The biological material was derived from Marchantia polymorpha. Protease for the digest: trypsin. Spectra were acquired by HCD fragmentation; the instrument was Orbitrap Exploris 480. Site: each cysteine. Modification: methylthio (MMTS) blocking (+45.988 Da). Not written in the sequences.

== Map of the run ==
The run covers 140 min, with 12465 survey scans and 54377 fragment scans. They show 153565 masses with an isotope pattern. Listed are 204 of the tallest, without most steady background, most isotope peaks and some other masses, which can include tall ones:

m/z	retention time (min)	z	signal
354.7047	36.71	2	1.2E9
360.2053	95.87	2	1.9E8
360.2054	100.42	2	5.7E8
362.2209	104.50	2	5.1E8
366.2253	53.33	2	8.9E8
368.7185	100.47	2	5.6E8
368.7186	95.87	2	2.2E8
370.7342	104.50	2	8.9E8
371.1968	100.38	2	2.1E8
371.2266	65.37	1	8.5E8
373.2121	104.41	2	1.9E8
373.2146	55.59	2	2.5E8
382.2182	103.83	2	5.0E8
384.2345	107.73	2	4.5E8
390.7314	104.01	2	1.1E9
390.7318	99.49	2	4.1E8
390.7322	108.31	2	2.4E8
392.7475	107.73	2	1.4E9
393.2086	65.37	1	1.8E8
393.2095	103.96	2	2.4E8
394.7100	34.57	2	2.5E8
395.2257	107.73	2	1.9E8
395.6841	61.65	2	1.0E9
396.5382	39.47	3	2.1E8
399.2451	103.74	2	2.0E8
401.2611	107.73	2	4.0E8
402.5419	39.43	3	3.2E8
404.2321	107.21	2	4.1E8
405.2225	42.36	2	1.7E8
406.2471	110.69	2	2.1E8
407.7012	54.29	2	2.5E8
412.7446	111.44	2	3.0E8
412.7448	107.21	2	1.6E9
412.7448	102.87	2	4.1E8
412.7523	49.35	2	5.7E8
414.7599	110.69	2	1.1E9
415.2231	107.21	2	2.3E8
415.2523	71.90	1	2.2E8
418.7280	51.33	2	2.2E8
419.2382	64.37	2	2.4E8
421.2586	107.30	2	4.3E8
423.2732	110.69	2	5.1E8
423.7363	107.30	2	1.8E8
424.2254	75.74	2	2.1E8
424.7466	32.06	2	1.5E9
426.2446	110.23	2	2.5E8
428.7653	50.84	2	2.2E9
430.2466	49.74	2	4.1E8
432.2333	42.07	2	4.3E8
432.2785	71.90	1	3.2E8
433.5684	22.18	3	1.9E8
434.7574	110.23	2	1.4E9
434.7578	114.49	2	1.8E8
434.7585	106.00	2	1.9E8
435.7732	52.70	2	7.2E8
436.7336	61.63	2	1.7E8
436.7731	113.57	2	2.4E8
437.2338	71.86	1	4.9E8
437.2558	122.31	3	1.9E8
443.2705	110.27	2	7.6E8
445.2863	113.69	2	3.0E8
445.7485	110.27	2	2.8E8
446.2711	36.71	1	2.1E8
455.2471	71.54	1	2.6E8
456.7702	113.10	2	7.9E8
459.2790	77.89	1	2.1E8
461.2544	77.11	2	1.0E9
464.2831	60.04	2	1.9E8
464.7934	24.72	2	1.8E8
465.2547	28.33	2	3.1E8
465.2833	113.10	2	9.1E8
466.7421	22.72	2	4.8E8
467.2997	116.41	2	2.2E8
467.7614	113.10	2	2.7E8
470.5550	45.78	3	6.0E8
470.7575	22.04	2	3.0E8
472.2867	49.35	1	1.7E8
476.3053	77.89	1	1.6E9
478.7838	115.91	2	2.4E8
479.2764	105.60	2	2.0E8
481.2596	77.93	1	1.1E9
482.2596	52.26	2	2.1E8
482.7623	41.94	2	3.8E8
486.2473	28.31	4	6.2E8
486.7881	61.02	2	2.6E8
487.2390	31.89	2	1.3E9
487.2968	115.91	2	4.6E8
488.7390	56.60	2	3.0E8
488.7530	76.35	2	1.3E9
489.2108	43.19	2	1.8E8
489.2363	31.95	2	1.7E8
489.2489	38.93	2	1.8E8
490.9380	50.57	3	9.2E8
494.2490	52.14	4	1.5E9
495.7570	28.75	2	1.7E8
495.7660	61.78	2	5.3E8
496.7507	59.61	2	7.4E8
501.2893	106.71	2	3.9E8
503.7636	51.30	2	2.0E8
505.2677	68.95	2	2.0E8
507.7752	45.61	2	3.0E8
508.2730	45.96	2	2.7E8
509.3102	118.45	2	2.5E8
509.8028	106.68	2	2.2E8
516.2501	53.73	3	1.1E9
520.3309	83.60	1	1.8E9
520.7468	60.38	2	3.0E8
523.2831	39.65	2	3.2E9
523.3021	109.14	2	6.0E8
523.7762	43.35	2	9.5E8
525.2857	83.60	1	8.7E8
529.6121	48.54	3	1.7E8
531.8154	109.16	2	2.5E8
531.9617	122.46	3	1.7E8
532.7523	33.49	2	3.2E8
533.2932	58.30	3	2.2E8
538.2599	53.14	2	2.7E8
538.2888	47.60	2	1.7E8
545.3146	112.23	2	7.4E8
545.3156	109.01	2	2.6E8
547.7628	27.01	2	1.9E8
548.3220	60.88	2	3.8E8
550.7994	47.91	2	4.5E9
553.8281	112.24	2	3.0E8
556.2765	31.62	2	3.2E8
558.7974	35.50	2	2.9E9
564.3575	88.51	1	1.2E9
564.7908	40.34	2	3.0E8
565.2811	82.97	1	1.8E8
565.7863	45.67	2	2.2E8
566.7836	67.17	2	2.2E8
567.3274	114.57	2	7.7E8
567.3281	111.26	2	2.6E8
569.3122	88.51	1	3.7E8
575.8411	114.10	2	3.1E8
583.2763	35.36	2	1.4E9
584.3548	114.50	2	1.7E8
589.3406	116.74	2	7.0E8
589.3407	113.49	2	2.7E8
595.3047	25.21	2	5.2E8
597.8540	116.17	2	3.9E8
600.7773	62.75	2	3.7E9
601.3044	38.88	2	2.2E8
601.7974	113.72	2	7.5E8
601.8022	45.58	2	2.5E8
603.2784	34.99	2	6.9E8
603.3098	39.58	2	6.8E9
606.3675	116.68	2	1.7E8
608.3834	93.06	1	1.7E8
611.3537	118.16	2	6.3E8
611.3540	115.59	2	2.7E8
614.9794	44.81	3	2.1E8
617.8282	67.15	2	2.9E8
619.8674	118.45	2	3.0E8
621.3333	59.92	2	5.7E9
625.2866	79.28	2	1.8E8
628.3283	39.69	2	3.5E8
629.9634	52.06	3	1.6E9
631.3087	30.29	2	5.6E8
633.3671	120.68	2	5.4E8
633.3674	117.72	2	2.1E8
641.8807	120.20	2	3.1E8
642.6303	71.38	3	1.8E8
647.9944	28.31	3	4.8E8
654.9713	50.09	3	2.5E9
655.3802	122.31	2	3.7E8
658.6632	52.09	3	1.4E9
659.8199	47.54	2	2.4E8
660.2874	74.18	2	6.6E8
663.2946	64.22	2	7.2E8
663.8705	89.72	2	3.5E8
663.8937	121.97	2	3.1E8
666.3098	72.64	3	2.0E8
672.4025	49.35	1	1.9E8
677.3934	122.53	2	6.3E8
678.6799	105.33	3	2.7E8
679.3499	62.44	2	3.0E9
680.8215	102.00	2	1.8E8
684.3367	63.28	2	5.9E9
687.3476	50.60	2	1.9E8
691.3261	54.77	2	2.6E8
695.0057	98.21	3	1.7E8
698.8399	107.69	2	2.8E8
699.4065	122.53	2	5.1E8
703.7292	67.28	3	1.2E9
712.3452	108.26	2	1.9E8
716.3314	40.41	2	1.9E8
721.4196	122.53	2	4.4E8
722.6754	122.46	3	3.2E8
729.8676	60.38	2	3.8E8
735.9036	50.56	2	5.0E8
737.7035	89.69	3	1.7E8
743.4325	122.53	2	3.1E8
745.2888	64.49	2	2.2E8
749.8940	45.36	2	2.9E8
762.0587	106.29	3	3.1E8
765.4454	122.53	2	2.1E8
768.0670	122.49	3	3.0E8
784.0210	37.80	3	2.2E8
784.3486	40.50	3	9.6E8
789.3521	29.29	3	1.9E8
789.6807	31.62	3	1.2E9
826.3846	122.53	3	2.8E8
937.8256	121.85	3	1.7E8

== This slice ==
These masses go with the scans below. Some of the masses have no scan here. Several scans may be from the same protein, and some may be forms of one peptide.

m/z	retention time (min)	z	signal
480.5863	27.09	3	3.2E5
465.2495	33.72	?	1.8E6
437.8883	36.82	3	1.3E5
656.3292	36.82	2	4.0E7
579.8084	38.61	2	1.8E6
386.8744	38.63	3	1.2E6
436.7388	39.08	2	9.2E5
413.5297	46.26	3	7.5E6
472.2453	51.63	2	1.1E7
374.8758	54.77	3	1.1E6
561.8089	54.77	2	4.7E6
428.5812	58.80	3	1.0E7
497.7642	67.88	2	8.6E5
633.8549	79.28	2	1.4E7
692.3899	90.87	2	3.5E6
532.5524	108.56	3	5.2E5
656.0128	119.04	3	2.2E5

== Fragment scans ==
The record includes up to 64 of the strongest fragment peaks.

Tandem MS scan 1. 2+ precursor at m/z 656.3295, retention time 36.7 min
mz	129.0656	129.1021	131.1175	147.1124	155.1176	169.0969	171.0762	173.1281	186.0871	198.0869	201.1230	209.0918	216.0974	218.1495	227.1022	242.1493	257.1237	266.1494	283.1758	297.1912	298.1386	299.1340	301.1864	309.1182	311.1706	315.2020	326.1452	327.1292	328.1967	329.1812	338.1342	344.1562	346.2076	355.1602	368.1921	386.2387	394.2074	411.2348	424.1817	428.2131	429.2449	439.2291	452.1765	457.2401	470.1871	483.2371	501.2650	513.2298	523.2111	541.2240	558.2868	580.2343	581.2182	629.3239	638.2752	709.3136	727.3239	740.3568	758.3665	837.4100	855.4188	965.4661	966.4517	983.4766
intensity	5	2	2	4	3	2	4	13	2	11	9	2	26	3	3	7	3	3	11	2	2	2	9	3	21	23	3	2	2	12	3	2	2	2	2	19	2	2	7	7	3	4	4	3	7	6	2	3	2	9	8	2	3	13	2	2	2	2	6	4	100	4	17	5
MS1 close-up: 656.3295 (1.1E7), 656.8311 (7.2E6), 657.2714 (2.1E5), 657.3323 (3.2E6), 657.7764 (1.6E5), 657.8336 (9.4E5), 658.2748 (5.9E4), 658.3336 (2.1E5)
Candidates:
  GASLQPEAGDAPAK, probability 0.99
Protein: COR domain-containing protein (Mp_1g27080, A0AAF6AUR5)
Identified fragments: [(147.1124, "y1+"), (218.1495, "y2+"), (315.2020, "y3+"), (386.2387, "y4+"), (501.2650, "y5+"), (558.2868, "y6+"), (629.3239, "y7+"), (758.3665, "y8+"), (855.4188, "y9+"), (428.2131, "y9++"), (983.4766, "y10+"), (129.0656, "b2+"), (216.0974, "b3+"), (329.1812, "b4+"), (457.2401, "b5+"), (129.1021, "y1-H2O+"), (201.1230, "y2-NH3+"), (297.1912, "y3-H2O+"), (740.3568, "y8-H2O+"), (837.4100, "y9-H2O+"), (965.4661, "y10-H2O+"), (966.4517, "y10-NH3+"), (483.2371, "y10-H2O++"), (198.0869, "b3-H2O+"), (311.1706, "b4-H2O+"), (439.2291, "b5-H2O+"), (301.1864, "a4+"), (429.2449, "a5+"), (169.0969, "int. AP"), (209.0918, "int. PE-H2O"), (227.1022, "int. PE"), (242.1493, "int. LQ"), (298.1386, "int. PEA"), (355.1602, "int. QPE"), (470.1871, "int. PEAGD"), (541.2240, "int. PEAGDA")]

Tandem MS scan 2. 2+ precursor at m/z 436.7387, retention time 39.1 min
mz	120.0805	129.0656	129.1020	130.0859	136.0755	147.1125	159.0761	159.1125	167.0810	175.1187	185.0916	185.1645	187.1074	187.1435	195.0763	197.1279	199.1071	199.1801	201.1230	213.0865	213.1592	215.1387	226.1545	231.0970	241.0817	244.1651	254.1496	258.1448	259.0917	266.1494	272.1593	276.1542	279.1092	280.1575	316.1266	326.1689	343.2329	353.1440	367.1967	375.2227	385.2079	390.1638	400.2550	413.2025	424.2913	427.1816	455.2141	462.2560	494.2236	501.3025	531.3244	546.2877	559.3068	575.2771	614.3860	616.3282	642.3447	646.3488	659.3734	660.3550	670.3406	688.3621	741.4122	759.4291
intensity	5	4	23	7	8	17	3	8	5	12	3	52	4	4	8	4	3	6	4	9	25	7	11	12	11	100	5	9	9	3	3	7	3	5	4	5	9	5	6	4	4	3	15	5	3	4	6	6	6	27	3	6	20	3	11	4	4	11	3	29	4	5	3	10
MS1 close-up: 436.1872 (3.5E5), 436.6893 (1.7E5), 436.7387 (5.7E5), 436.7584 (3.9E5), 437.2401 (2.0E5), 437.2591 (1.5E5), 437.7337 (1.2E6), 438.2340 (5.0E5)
Candidates:
  EEITGVPK, probability 0.99
Protein: COR domain-containing protein (Mp_1g27080, A0AAF6AUR5)
Identified fragments: [(147.1125, "y1+"), (244.1651, "y2+"), (343.2329, "y3+"), (400.2550, "y4+"), (501.3025, "y5+"), (614.3860, "y6+"), (259.0917, "b2+"), (129.1020, "y1-H2O+"), (130.0859, "y1-NH3+"), (226.1545, "y2-H2O+"), (241.0817, "b2-H2O+"), (455.2141, "b4-H2O+"), (231.0970, "a2+"), (254.1496, "int. GVP"), (258.1448, "int. TGV"), (272.1593, "int. ITG")]

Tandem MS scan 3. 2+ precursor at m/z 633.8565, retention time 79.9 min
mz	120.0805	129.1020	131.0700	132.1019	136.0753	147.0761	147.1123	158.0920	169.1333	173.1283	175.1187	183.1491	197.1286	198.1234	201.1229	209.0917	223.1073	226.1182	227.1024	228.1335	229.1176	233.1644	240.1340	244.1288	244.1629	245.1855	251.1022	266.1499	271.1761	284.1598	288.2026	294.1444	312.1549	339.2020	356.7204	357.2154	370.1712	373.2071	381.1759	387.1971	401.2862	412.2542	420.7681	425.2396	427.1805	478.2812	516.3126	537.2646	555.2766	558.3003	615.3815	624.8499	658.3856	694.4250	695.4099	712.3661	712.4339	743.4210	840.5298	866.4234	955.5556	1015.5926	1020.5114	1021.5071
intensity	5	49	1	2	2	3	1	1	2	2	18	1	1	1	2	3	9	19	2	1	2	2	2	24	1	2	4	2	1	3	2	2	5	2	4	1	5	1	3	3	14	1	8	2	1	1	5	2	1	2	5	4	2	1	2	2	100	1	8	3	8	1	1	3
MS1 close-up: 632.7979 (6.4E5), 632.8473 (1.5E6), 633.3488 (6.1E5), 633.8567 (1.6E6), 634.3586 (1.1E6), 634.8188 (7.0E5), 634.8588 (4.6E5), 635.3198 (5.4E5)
Candidates:
  (pyro)-QSIDKPVDILR, probability 0.99
Protein: COR domain-containing protein (Mp_1g27080, A0AAF6AUR5)
Identified fragments: [(175.1187, "y1+"), (288.2026, "y2+"), (401.2862, "y3+"), (516.3126, "y4+"), (615.3815, "y5+"), (712.4339, "y6+"), (356.7204, "y6++"), (840.5298, "y7+"), (420.7681, "y7++"), (955.5556, "y8+"), (478.2812, "y8++"), (312.1549, "b3+"), (427.1805, "b4+"), (555.2766, "b5+"), (866.4234, "b8+"), (158.0920, "y1-NH3+"), (271.1761, "y2-NH3+"), (694.4250, "y6-H2O+"), (695.4099, "y6-NH3+"), (412.2542, "y7-NH3++"), (294.1444, "b3-H2O+"), (537.2646, "b5-H2O+"), (284.1598, "a3+"), (624.8499, "precursor-H2O++"), (169.1333, "int. PV-CO"), (173.1283, "int. SI-CO"), (197.1286, "int. PV"), (201.1229, "int. SI"), (229.1176, "int. ID"), (244.1288, "int. DK"), (357.2154, "int. IDK"), (425.2396, "int. PVDI")]

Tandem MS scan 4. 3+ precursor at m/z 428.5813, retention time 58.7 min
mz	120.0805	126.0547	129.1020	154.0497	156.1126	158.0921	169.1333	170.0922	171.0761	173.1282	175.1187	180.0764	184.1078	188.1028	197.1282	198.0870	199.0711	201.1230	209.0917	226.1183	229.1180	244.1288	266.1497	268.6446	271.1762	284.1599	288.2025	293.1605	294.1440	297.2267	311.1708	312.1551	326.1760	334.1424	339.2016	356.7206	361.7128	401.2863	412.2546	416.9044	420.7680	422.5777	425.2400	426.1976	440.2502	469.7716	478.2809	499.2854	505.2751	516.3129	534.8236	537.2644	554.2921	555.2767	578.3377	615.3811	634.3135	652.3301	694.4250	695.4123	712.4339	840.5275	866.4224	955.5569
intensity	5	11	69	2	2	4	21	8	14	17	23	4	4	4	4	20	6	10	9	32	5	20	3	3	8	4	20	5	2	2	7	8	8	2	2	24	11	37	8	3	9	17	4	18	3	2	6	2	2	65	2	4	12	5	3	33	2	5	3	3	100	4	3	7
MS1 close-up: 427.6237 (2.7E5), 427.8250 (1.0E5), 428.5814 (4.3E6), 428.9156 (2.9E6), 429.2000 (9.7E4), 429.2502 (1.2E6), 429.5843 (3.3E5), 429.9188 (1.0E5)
Relative to scan 3, this peptide measures about 17.02 Da heavier. Recurring here: scan 3's y4+, y5+, y6+, y6++, y7+, y7++, y8+ and y8++.
Candidates:
  QSIDKPVDILR, probability 0.99
Protein: COR domain-containing protein (Mp_1g27080, A0AAF6AUR5)
Identified fragments: [(175.1187, "y1+"), (288.2025, "y2+"), (401.2863, "y3+"), (516.3129, "y4+"), (615.3811, "y5+"), (712.4339, "y6+"), (356.7206, "y6++"), (840.5275, "y7+"), (420.7680, "y7++"), (955.5569, "y8+"), (478.2809, "y8++"), (534.8236, "y9++"), (578.3377, "y10++"), (158.0921, "y1-NH3+"), (271.1762, "y2-NH3+"), (499.2854, "y4-NH3+"), (694.4250, "y6-H2O+"), (695.4123, "y6-NH3+"), (412.2546, "y7-NH3++"), (469.7716, "y8-NH3++"), (198.0870, "b2-H2O+"), (199.0711, "b2-NH3+"), (311.1708, "b3-H2O+"), (312.1551, "b3-NH3+"), (426.1976, "b4-H2O+"), (554.2921, "b5-H2O+"), (555.2767, "b5-NH3+"), (652.3301, "b6-NH3+"), (326.1760, "b6-H2O++"), (866.4224, "b8-NH3+"), (188.1028, "a2+"), (422.5777, "precursor-H2O+++"), (169.1333, "int. PV-CO"), (173.1282, "int. SI-CO"), (197.1282, "int. PV"), (201.1230, "int. SI"), (229.1180, "int. ID"), (244.1288, "int. DK"), (425.2400, "int. PVDI"), (440.2502, "int. DKPV")]

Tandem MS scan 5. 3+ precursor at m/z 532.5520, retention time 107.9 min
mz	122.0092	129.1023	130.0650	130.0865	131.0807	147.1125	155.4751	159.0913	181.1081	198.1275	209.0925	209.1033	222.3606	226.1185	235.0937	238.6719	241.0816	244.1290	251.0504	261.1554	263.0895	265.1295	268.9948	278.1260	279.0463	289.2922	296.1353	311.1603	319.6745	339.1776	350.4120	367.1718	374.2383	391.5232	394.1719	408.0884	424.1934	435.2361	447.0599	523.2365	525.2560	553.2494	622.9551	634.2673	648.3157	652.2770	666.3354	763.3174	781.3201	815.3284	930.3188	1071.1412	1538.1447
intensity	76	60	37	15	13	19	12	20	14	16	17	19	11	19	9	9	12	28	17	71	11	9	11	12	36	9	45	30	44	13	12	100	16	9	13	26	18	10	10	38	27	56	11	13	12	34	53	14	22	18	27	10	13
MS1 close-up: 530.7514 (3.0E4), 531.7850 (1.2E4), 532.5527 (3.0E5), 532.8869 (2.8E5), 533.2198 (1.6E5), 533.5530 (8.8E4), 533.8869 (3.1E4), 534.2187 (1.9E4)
Candidates:
  SAHAWLCEECLNK, probability 0.99
Protein: COR domain-containing protein (Mp_1g27080, A0AAF6AUR5)
Identified fragments: [(147.1125, "y1+"), (261.1554, "y2+"), (131.0807, "y2++"), (374.2383, "y3+"), (523.2365, "y4+"), (652.2770, "y5+"), (781.3201, "y6+"), (930.3188, "y7+"), (296.1353, "b3+"), (367.1718, "b4+"), (553.2494, "b5+"), (666.3354, "b6+"), (815.3284, "b7+"), (129.1023, "y1-H2O+"), (130.0865, "y1-NH3+"), (244.1290, "y2-NH3+"), (634.2673, "y5-H2O+"), (763.3174, "y6-H2O+"), (278.1260, "b3-H2O+"), (648.3157, "b6-H2O+"), (339.1776, "a4+"), (525.2560, "a5+"), (181.1081, "int. AH-CO"), (209.1033, "int. AH"), (235.0937, "int. LC-CO"), (251.0504, "int. CE-CO"), (263.0895, "int. LC"), (279.0463, "int. CE"), (408.0884, "int. CEE"), (159.0913, "Imm-W")]

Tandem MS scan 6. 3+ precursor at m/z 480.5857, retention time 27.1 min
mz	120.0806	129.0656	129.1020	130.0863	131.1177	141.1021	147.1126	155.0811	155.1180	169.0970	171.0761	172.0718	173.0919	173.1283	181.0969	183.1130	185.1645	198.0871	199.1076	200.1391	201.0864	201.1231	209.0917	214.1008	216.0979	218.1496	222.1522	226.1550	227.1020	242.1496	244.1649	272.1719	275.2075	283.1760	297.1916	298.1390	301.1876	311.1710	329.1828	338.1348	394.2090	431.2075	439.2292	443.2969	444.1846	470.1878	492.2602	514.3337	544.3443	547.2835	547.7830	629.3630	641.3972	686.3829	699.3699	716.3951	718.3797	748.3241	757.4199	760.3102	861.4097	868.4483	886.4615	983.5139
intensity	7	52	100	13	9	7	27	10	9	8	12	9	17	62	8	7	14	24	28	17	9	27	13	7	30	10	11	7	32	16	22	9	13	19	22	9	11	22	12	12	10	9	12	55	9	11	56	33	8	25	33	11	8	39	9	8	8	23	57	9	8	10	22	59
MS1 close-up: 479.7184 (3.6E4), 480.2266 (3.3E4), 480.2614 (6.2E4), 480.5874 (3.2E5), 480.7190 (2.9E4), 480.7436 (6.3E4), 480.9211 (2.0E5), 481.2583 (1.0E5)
Compared with scan 1, this peptide measures about 128.09 Da heavier. Shared peaks include scan 1's b2+, b3+, b4+ and y1+. Shifted by that mass: scan 1's y3+ to 443.2969 (y4+ here), y4+ to 514.3337 (y5+ here), y5+ to 629.3630 (y6+ here), y6+ to 686.3829 (y7+ here), y7+ to 757.4199 (y8+ here).
Candidates:
  GASLQPEAGDAPAKK, probability 0.99
Protein: COR domain-containing protein (Mp_1g27080, A0AAF6AUR5)
Identified fragments: [(147.1126, "y1+"), (275.2075, "y2+"), (443.2969, "y4+"), (222.1522, "y4++"), (514.3337, "y5+"), (629.3630, "y6+"), (686.3829, "y7+"), (757.4199, "y8+"), (886.4615, "y9+"), (983.5139, "y10+"), (492.2602, "y10++"), (129.0656, "b2+"), (216.0979, "b3+"), (329.1828, "b4+"), (129.1020, "y1-H2O+"), (130.0863, "y1-NH3+"), (868.4483, "y9-H2O+"), (547.2835, "y11-H2O++"), (198.0871, "b3-H2O+"), (311.1710, "b4-H2O+"), (439.2292, "b5-H2O+"), (301.1876, "a4+"), (141.1021, "int. AP-CO"), (169.0970, "int. AP"), (173.0919, "int. EA-CO"), (173.1283, "int. SL-CO"), (183.1130, "int. SL-H2O"), (199.1076, "int. PE-CO"), (200.1391, "int. AK"), (201.0864, "int. EA"), (201.1231, "int. SL"), (209.0917, "int. PE-H2O"), (227.1020, "int. PE"), (242.1496, "int. LQ"), (297.1916, "int. PAK"), (298.1390, "int. PEA"), (470.1878, "int. PEAGD"), (547.7830, "y11-H2O++ isotope")]

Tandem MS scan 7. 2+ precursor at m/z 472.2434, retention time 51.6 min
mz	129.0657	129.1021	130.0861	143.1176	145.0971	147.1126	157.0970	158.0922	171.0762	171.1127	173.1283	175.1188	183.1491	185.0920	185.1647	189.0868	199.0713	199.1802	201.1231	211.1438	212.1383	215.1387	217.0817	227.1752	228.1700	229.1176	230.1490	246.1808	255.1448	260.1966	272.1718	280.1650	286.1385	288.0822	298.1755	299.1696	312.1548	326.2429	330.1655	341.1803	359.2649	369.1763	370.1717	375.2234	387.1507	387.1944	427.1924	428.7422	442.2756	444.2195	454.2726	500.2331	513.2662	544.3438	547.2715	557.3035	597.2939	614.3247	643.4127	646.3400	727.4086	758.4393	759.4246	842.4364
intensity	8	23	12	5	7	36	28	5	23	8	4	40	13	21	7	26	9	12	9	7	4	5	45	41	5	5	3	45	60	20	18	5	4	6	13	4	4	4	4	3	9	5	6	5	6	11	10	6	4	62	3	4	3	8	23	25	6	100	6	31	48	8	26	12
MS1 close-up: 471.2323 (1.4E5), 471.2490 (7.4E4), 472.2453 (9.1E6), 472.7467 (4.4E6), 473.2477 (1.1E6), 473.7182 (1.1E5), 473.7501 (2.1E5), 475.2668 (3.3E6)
Candidates:
  TDLGLGPDR, probability 0.99
Protein: COR domain-containing protein (Mp_1g27080, A0AAF6AUR5)
Identified fragments: [(175.1188, "y1+"), (444.2195, "y4+"), (614.3247, "y6+"), (727.4086, "y7+"), (842.4364, "y8+"), (217.0817, "b2+"), (330.1655, "b3+"), (158.0922, "y1-NH3+"), (370.1717, "y3-NH3+"), (427.1924, "y4-NH3+"), (597.2939, "y6-NH3+"), (199.0713, "b2-H2O+"), (312.1548, "b3-H2O+"), (369.1763, "b4-H2O+"), (189.0868, "a2+"), (143.1176, "int. LG-CO"), (171.1127, "int. LG"), (201.1231, "int. DL-CO"), (229.1176, "int. DL"), (286.1385, "int. DLG")]
Another precursor seems to contribute: SPLVGDDLK [z=2] - y1+ 147.1126, b2+ 185.0920, y2+ 260.1966, b3+ 298.1755, y3+ 375.2234, y5+ 547.2715, y6+ 646.3400, y7+ 759.4246

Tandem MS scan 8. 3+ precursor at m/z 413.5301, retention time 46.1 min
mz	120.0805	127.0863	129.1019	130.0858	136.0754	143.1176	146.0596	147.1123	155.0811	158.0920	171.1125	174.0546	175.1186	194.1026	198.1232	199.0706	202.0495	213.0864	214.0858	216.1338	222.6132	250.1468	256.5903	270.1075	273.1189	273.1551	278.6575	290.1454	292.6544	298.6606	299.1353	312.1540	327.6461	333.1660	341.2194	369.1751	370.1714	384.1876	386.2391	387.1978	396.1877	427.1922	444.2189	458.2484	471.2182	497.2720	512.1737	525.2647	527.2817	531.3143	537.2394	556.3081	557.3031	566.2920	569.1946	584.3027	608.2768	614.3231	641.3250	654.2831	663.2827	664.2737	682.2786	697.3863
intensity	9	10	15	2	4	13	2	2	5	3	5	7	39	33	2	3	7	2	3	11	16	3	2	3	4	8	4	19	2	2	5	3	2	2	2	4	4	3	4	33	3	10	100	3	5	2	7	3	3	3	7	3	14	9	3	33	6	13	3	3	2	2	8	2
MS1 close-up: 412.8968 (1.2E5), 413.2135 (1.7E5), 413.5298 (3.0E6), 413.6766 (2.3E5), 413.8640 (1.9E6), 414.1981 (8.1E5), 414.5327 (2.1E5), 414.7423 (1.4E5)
Compared with scan 7, the neutral mass is about 295.10 Da heavier. Shared peaks include that scan's y1+, y4+ and y6+. Shifted by that mass: that scan's b2+ to 512.1737 (b4+ here).
Candidates:
  SKT(ph)DLGLGPDR, probability 0.70
  S(ph)KTDLGLGPDR, probability 0.30
Protein: COR domain-containing protein (Mp_1g27080, A0AAF6AUR5)
Identified fragments (top candidate): [(175.1186, "y1+"), (290.1454, "y2+"), (387.1978, "y3+"), (194.1026, "y3++"), (444.2189, "y4+"), (222.6132, "y4++"), (557.3031, "y5+"), (614.3231, "y6+"), (216.1338, "b2+"), (512.1737, "b4+"), (256.5903, "b4++"), (682.2786, "b6+"), (158.0920, "y1-NH3+"), (273.1189, "y2-NH3+"), (370.1714, "y3-NH3+"), (427.1922, "y4-NH3+"), (298.6606, "y6-H2O++"), (198.1232, "b2-H2O+"), (527.2817, "b5-H3PO4+"), (584.3027, "b6-H3PO4+"), (664.2737, "b6-H2O+"), (292.6544, "b6-H3PO4++"), (697.3863, "b7-H3PO4+"), (654.2831, "a6+"), (127.0863, "int. GP-CO"), (143.1176, "int. LG-CO"), (155.0811, "int. GP"), (171.1125, "int. LG"), (213.0864, "int. PD"), (270.1075, "int. GPD"), (341.2194, "int. LGLG")]

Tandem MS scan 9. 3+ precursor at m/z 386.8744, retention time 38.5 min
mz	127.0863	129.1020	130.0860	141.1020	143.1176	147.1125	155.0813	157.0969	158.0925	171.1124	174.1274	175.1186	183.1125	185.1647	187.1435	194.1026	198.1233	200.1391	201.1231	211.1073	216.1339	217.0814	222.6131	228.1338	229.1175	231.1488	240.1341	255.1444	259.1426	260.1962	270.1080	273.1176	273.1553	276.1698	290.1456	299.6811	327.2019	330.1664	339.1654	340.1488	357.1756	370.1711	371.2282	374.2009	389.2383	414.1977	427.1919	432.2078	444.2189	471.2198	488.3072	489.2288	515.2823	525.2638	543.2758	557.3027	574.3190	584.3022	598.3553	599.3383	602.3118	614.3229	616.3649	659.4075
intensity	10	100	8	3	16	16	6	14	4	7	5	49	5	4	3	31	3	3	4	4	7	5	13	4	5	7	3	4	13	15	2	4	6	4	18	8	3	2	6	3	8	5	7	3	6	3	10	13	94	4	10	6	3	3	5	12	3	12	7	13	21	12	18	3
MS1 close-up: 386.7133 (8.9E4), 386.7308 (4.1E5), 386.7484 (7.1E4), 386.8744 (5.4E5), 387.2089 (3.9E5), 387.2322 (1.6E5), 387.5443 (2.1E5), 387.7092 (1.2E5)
Compared with scan 7, this peptide measures about 215.13 Da heavier. Shared peaks include scan 7's y1+, y4+ and y6+. Shifted by that mass: that scan's b2+ to 432.2078 (b4+ here).
Candidates:
  SKTDLGLGPDR, probability 0.99
Protein: COR domain-containing protein (Mp_1g27080, A0AAF6AUR5)
Identified fragments: [(175.1186, "y1+"), (290.1456, "y2+"), (194.1026, "y3++"), (444.2189, "y4+"), (222.6131, "y4++"), (557.3027, "y5+"), (614.3229, "y6+"), (216.1339, "b2+"), (432.2078, "b4+"), (602.3118, "b6+"), (158.0925, "y1-NH3+"), (273.1176, "y2-NH3+"), (370.1711, "y3-NH3+"), (427.1919, "y4-NH3+"), (198.1233, "b2-H2O+"), (414.1977, "b4-H2O+"), (584.3022, "b6-H2O+"), (574.3190, "a6+"), (127.0863, "int. GP-CO"), (143.1176, "int. LG-CO"), (155.0813, "int. GP"), (171.1124, "int. LG"), (201.1231, "int. DL-CO"), (217.0814, "int. TD"), (228.1338, "int. GLG"), (229.1175, "int. DL"), (270.1080, "int. GPD"), (330.1664, "int. TDL")]

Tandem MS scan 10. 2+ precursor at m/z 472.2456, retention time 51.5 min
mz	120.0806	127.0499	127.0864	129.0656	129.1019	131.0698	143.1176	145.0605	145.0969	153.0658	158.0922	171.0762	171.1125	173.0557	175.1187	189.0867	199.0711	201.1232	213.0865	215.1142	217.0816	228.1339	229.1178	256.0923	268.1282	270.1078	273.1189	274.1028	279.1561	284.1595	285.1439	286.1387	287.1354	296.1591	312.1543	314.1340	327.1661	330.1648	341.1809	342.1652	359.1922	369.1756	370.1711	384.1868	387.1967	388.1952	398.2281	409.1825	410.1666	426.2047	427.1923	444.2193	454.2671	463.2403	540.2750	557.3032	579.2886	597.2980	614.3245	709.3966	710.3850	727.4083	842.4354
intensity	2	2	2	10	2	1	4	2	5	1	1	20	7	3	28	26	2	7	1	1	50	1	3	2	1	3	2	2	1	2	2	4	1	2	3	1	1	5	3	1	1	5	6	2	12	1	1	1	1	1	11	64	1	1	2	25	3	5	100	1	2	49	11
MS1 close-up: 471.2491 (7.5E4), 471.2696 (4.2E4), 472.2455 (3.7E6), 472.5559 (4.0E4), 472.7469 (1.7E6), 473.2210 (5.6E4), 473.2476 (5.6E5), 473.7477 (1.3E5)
The same precursor as scan 7 and at about the same time. Recurring here: that scan's b2+, b3+, y1+, y4+, y6+, y7+ and y8+.
Candidates:
  TDLGLGPDR, probability 0.99
Protein: COR domain-containing protein (Mp_1g27080, A0AAF6AUR5)
Identified fragments: [(175.1187, "y1+"), (387.1967, "y3+"), (444.2193, "y4+"), (279.1561, "y5++"), (614.3245, "y6+"), (727.4083, "y7+"), (842.4354, "y8+"), (217.0816, "b2+"), (330.1648, "b3+"), (158.0922, "y1-NH3+"), (273.1189, "y2-NH3+"), (370.1711, "y3-NH3+"), (426.2047, "y4-H2O+"), (427.1923, "y4-NH3+"), (540.2750, "y5-NH3+"), (597.2980, "y6-NH3+"), (709.3966, "y7-H2O+"), (710.3850, "y7-NH3+"), (199.0711, "b2-H2O+"), (312.1543, "b3-H2O+"), (369.1756, "b4-H2O+"), (189.0867, "a2+"), (463.2403, "precursor-H2O++"), (143.1176, "int. LG-CO"), (171.1125, "int. LG"), (201.1232, "int. DL-CO"), (213.0865, "int. PD"), (228.1339, "int. GLG"), (229.1178, "int. DL"), (270.1078, "int. GPD"), (286.1387, "int. DLG")]

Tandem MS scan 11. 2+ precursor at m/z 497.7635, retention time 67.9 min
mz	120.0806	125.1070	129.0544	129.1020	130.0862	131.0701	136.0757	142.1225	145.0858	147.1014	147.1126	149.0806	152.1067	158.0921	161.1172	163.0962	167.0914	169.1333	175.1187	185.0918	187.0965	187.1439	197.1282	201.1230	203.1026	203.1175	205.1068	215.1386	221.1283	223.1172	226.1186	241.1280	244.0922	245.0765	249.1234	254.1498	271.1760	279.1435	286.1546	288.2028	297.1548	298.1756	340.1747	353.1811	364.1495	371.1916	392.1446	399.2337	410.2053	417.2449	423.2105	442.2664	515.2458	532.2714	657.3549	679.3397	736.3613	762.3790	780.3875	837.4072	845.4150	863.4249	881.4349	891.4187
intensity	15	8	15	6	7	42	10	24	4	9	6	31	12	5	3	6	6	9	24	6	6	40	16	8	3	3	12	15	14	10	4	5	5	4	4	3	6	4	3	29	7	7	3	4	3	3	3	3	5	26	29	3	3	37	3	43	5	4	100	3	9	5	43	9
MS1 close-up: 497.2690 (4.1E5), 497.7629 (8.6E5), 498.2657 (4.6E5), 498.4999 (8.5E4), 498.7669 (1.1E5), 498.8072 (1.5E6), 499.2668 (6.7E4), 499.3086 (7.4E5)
Candidates:
  LTTFDELR, probability 0.99
Protein: COR domain-containing protein (Mp_1g27080, A0AAF6AUR5)
Identified fragments: [(175.1187, "y1+"), (288.2028, "y2+"), (417.2449, "y3+"), (532.2714, "y4+"), (679.3397, "y5+"), (340.1747, "y5++"), (780.3875, "y6+"), (881.4349, "y7+"), (215.1386, "b2+"), (158.0921, "y1-NH3+"), (271.1760, "y2-NH3+"), (399.2337, "y3-H2O+"), (515.2458, "y4-NH3+"), (762.3790, "y6-H2O+"), (863.4249, "y7-H2O+"), (197.1282, "b2-H2O+"), (298.1756, "b3-H2O+"), (187.1439, "a2+"), (185.0918, "int. TT-H2O"), (203.1026, "int. TT"), (221.1283, "int. TF-CO"), (245.0765, "int. DE"), (249.1234, "int. TF"), (364.1495, "int. TFD"), (392.1446, "int. FDE"), (120.0806, "Imm-F")]

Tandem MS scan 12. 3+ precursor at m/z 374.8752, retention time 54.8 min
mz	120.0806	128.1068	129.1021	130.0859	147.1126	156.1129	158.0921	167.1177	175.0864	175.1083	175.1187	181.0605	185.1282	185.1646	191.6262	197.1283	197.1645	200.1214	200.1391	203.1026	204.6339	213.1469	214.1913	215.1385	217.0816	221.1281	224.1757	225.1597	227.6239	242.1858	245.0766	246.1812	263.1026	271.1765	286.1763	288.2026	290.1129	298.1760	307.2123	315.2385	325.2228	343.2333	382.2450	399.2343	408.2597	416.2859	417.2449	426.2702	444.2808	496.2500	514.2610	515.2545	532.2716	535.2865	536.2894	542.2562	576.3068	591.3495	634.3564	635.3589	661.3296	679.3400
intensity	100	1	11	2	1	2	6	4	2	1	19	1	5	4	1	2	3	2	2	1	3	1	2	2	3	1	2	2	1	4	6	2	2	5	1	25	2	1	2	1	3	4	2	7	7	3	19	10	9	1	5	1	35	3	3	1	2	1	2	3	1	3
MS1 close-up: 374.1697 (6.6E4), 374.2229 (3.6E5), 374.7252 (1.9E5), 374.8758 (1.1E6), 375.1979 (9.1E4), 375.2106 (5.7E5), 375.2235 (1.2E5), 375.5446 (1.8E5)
Compared with scan 11, the neutral mass is about 128.09 Da heavier. Shared peaks include that scan's y1+, y2+, y3+, y4+ and y5+. Shifted by that mass: scan 11's b2+ to 343.2333 (b3+ here).
Candidates:
  KLTTFDELR, probability 0.99
Protein: COR domain-containing protein (Mp_1g27080, A0AAF6AUR5)
Identified fragments: [(175.1187, "y1+"), (288.2026, "y2+"), (417.2449, "y3+"), (532.2716, "y4+"), (679.3400, "y5+"), (242.1858, "b2+"), (343.2333, "b3+"), (444.2808, "b4+"), (591.3495, "b5+"), (158.0921, "y1-NH3+"), (271.1765, "y2-NH3+"), (399.2343, "y3-H2O+"), (200.1214, "y3-H2O++"), (514.2610, "y4-H2O+"), (661.3296, "y5-H2O+"), (224.1757, "b2-H2O+"), (225.1597, "b2-NH3+"), (325.2228, "b3-H2O+"), (426.2702, "b4-H2O+"), (214.1913, "a2+"), (315.2385, "a3+"), (416.2859, "a4+"), (175.1083, "int. TT-CO"), (197.1283, "int. LT-H2O"), (203.1026, "int. TT"), (215.1385, "int. LT"), (217.0816, "int. DE-CO"), (245.0766, "int. DE"), (263.1026, "int. FD"), (120.0806, "Imm-F")]

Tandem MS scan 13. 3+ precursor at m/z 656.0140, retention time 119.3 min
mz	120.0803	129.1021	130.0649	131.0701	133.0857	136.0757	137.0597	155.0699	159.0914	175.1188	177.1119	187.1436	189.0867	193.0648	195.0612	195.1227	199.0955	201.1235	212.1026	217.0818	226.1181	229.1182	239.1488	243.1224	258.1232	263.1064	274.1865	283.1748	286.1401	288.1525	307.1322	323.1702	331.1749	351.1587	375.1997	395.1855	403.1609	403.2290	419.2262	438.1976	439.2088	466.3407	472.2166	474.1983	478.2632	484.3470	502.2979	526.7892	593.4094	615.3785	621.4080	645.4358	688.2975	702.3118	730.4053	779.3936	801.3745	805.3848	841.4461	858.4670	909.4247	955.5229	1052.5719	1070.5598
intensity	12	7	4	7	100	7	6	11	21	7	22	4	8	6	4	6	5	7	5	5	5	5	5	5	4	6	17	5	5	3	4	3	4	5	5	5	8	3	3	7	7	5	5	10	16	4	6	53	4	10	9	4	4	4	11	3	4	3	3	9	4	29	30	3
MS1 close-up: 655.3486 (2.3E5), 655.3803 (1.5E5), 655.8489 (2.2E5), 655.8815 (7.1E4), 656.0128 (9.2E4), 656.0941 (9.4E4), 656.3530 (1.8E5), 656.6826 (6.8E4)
Candidates:
  SEWAVDLLPPQDIVEVR, probability 0.99
Protein: COR domain-containing protein (Mp_1g27080, A0AAF6AUR5)
Identified fragments: [(175.1188, "y1+"), (274.1865, "y2+"), (403.2290, "y3+"), (502.2979, "y4+"), (615.3785, "y5+"), (730.4053, "y6+"), (858.4670, "y7+"), (955.5229, "y8+"), (478.2632, "y8++"), (1052.5719, "y9+"), (526.7892, "y9++"), (217.0818, "b2+"), (403.1609, "b3+"), (474.1983, "b4+"), (688.2975, "b6+"), (801.3745, "b7+"), (841.4461, "y7-NH3+"), (189.0867, "a2+"), (201.1235, "int. DL-CO"), (226.1181, "int. PQ"), (229.1182, "int. DL"), (258.1232, "int. WA"), (286.1401, "int. AVD"), (323.1702, "int. PPQ"), (438.1976, "int. PPQD"), (472.2166, "int. WAVD"), (159.0914, "Imm-W")]

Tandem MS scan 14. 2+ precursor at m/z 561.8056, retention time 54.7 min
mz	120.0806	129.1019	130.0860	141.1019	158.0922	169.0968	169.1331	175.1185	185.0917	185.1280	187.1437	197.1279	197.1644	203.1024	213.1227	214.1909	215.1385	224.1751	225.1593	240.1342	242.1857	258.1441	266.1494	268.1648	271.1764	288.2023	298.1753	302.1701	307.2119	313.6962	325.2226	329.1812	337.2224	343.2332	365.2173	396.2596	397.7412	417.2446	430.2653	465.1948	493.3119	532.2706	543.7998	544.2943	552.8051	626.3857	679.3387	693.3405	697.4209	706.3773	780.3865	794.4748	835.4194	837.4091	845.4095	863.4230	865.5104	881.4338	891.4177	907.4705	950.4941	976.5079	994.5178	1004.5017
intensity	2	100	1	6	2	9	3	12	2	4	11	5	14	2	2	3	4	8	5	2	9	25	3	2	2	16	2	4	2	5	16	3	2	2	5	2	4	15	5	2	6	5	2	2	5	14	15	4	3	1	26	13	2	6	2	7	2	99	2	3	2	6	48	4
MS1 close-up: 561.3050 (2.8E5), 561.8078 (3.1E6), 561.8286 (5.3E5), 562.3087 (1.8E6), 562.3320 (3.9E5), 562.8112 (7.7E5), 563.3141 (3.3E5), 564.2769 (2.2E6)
The same neutral mass as scan 12, in a different charge state and at about the same time. The peaks in common include scan 12's b2+, b3+, y1+, y2+, y3+, y4+ and y5+.
Candidates:
  KLTTFDELR, probability 0.90
Protein: COR domain-containing protein (Mp_1g27080, A0AAF6AUR5)
Identified fragments: [(175.1185, "y1+"), (288.2023, "y2+"), (417.2446, "y3+"), (532.2706, "y4+"), (679.3387, "y5+"), (780.3865, "y6+"), (881.4338, "y7+"), (994.5178, "y8+"), (242.1857, "b2+"), (343.2332, "b3+"), (706.3773, "b6+"), (835.4194, "b7+"), (158.0922, "y1-NH3+"), (271.1764, "y2-NH3+"), (863.4230, "y7-H2O+"), (976.5079, "y8-H2O+"), (224.1751, "b2-H2O+"), (225.1593, "b2-NH3+"), (325.2226, "b3-H2O+"), (214.1909, "a2+"), (552.8051, "precursor-H2O++"), (185.0917, "int. TT-H2O"), (187.1437, "int. LT-CO"), (197.1279, "int. LT-H2O"), (203.1024, "int. TT"), (215.1385, "int. LT"), (465.1948, "int. TTFD"), (120.0806, "Imm-F")]

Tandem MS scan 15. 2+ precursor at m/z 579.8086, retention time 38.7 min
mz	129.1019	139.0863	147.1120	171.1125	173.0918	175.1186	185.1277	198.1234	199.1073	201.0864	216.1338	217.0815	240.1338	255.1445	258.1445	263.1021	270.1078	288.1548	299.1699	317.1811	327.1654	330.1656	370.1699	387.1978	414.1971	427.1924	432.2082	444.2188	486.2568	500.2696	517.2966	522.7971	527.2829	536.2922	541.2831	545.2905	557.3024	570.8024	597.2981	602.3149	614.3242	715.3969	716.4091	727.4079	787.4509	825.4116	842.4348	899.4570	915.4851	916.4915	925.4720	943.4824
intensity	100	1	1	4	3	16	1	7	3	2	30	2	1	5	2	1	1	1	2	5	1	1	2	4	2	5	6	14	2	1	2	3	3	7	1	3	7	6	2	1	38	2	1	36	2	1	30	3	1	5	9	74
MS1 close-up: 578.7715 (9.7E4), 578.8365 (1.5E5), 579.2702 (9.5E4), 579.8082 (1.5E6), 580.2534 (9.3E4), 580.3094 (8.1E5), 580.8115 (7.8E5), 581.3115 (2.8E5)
The same neutral mass as scan 9, at another charge and at about the same time. Shared peaks include scan 9's b2+, b4+, b6+, y1+, y4+, y5+ and y6+.
Candidates:
  SKTDLGLGPDR, probability 0.99
Protein: COR domain-containing protein (Mp_1g27080, A0AAF6AUR5)
Identified fragments: [(175.1186, "y1+"), (387.1978, "y3+"), (444.2188, "y4+"), (557.3024, "y5+"), (614.3242, "y6+"), (727.4079, "y7+"), (842.4348, "y8+"), (943.4824, "y9+"), (536.2922, "y10++"), (216.1338, "b2+"), (317.1811, "b3+"), (432.2082, "b4+"), (545.2905, "b5+"), (602.3149, "b6+"), (715.3969, "b7+"), (370.1699, "y3-NH3+"), (427.1924, "y4-NH3+"), (597.2981, "y6-NH3+"), (825.4116, "y8-NH3+"), (925.4720, "y9-H2O+"), (198.1234, "b2-H2O+"), (199.1073, "b2-NH3+"), (299.1699, "b3-H2O+"), (414.1971, "b4-H2O+"), (527.2829, "b5-H2O+"), (517.2966, "a5+"), (570.8024, "precursor-H2O++"), (171.1125, "int. LG"), (217.0815, "int. TD"), (270.1078, "int. GPD"), (330.1656, "int. TDL")]

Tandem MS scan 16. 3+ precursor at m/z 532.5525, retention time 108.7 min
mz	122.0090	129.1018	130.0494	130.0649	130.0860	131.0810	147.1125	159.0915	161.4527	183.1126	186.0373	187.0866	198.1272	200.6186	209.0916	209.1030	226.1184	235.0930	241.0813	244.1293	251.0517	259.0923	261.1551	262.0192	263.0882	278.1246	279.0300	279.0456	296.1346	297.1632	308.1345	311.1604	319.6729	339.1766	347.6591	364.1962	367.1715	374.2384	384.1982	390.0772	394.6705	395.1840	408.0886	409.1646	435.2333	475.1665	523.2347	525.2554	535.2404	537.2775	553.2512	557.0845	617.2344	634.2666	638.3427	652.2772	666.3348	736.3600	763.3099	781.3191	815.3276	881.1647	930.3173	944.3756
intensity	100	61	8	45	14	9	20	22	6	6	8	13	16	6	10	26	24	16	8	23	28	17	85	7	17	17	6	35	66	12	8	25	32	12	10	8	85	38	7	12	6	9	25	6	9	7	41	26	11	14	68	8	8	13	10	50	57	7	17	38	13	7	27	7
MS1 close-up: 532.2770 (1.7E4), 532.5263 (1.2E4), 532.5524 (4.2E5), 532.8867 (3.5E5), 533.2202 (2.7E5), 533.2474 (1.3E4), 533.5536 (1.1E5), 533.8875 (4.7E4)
The same precursor as scan 5. The peaks in common include scan 5's y1+, y2+, y2++, y3+, y4+, y5+, y6+ and y7+.
Candidates:
  SAHAWLCEECLNK, probability 0.99
Protein: COR domain-containing protein (Mp_1g27080, A0AAF6AUR5)
Identified fragments: [(147.1125, "y1+"), (261.1551, "y2+"), (131.0810, "y2++"), (374.2384, "y3+"), (523.2347, "y4+"), (652.2772, "y5+"), (781.3191, "y6+"), (930.3173, "y7+"), (296.1346, "b3+"), (367.1715, "b4+"), (553.2512, "b5+"), (666.3348, "b6+"), (815.3276, "b7+"), (944.3756, "b8+"), (129.1018, "y1-H2O+"), (130.0860, "y1-NH3+"), (244.1293, "y2-NH3+"), (634.2666, "y5-H2O+"), (763.3099, "y6-H2O+"), (278.1246, "b3-H2O+"), (535.2404, "b5-H2O+"), (339.1766, "a4+"), (525.2554, "a5+"), (638.3427, "a6+"), (209.1030, "int. AH"), (235.0930, "int. LC-CO"), (241.0813, "int. EE-H2O"), (251.0517, "int. CE-CO"), (259.0923, "int. EE"), (263.0882, "int. LC"), (279.0456, "int. CE"), (390.0772, "int. CEE-H2O"), (395.1840, "int. HAW"), (408.0886, "int. CEE"), (557.0845, "int. CEEC"), (159.0915, "Imm-W")]

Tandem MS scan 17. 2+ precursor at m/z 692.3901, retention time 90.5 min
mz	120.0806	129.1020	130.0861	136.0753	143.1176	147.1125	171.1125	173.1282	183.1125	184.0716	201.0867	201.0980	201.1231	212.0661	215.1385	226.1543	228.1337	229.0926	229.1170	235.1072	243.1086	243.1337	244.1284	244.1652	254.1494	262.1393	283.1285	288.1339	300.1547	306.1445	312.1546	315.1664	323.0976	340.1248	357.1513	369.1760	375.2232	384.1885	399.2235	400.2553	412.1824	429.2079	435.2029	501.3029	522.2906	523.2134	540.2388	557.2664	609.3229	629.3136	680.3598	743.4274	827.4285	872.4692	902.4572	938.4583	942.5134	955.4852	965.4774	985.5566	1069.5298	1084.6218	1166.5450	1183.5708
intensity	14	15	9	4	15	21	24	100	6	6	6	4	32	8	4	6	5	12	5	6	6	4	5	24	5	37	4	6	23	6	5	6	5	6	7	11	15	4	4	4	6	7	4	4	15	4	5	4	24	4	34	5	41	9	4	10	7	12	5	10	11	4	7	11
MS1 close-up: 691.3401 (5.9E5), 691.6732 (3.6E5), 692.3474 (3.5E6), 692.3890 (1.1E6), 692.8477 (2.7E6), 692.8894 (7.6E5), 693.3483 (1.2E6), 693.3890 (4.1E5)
Compared with scan 2, this peptide measures about 511.30 Da heavier. Recurring here: scan 2's y1+, y2+, y4+ and y5+.
Candidates:
  VAEVLEEITGVPK, probability 0.99
Protein: COR domain-containing protein (Mp_1g27080, A0AAF6AUR5)
Identified fragments: [(147.1125, "y1+"), (244.1652, "y2+"), (400.2553, "y4+"), (501.3029, "y5+"), (743.4274, "y7+"), (872.4692, "y8+"), (985.5566, "y9+"), (1084.6218, "y10+"), (171.1125, "b2+"), (300.1547, "b3+"), (399.2235, "b4+"), (129.1020, "y1-H2O+"), (130.0861, "y1-NH3+"), (226.1543, "y2-H2O+"), (143.1176, "a2+"), (254.1494, "int. GVP")]
Another precursor seems to contribute: SLNNQFASFIDK [z=2] - b2+ 201.1231, y2+ 262.1393, b3+ 315.1664, y3+ 375.2232, b4+ 429.2079, y4+ 522.2906, b5+ 557.2664, y5+ 609.3229, y6+ 680.3598, y7+ 827.4285, y8+ 955.4852, y9+ 1069.5298, y10+ 1183.5708

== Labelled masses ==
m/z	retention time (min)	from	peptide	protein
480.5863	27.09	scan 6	GASLQPEAGDAPAKK	COR domain-containing protein (A0AAF6AUR5)
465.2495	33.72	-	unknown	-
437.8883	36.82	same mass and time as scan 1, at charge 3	GASLQPEAGDAPAK	COR domain-containing protein (A0AAF6AUR5)
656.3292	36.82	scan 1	GASLQPEAGDAPAK	COR domain-containing protein (A0AAF6AUR5)
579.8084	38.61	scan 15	SKTDLGLGPDR	COR domain-containing protein (A0AAF6AUR5)
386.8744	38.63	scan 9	SKTDLGLGPDR	COR domain-containing protein (A0AAF6AUR5)
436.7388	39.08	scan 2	EEITGVPK	COR domain-containing protein (A0AAF6AUR5)
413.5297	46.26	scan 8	SKT(ph)DLGLGPDR (site uncertain)	COR domain-containing protein (A0AAF6AUR5)
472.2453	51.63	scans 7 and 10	TDLGLGPDR	COR domain-containing protein (A0AAF6AUR5)
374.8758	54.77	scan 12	KLTTFDELR	COR domain-containing protein (A0AAF6AUR5)
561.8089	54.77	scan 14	KLTTFDELR	COR domain-containing protein (A0AAF6AUR5)
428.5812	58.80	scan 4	QSIDKPVDILR	COR domain-containing protein (A0AAF6AUR5)
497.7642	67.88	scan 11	LTTFDELR	COR domain-containing protein (A0AAF6AUR5)
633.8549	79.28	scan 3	(pyro)-QSIDKPVDILR	COR domain-containing protein (A0AAF6AUR5)
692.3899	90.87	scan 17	VAEVLEEITGVPK	COR domain-containing protein (A0AAF6AUR5)
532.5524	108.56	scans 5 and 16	SAHAWLCEECLNK	COR domain-containing protein (A0AAF6AUR5)
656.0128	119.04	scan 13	SEWAVDLLPPQDIVEVR	COR domain-containing protein (A0AAF6AUR5)

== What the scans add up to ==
- Scans 1, 2, 3, 4, 5, 6, 7, 8, 9, 10, 11, 12, 13, 14, 15, 16 and 17: 11 peptides of COR domain-containing protein (Mp_1g27080, A0AAF6AUR5). These scans cover residues 1278-1288, 1309-1325, 1342-1354, 1364-1374, 1377-1399 and 1616-1628 of its 1638 residues.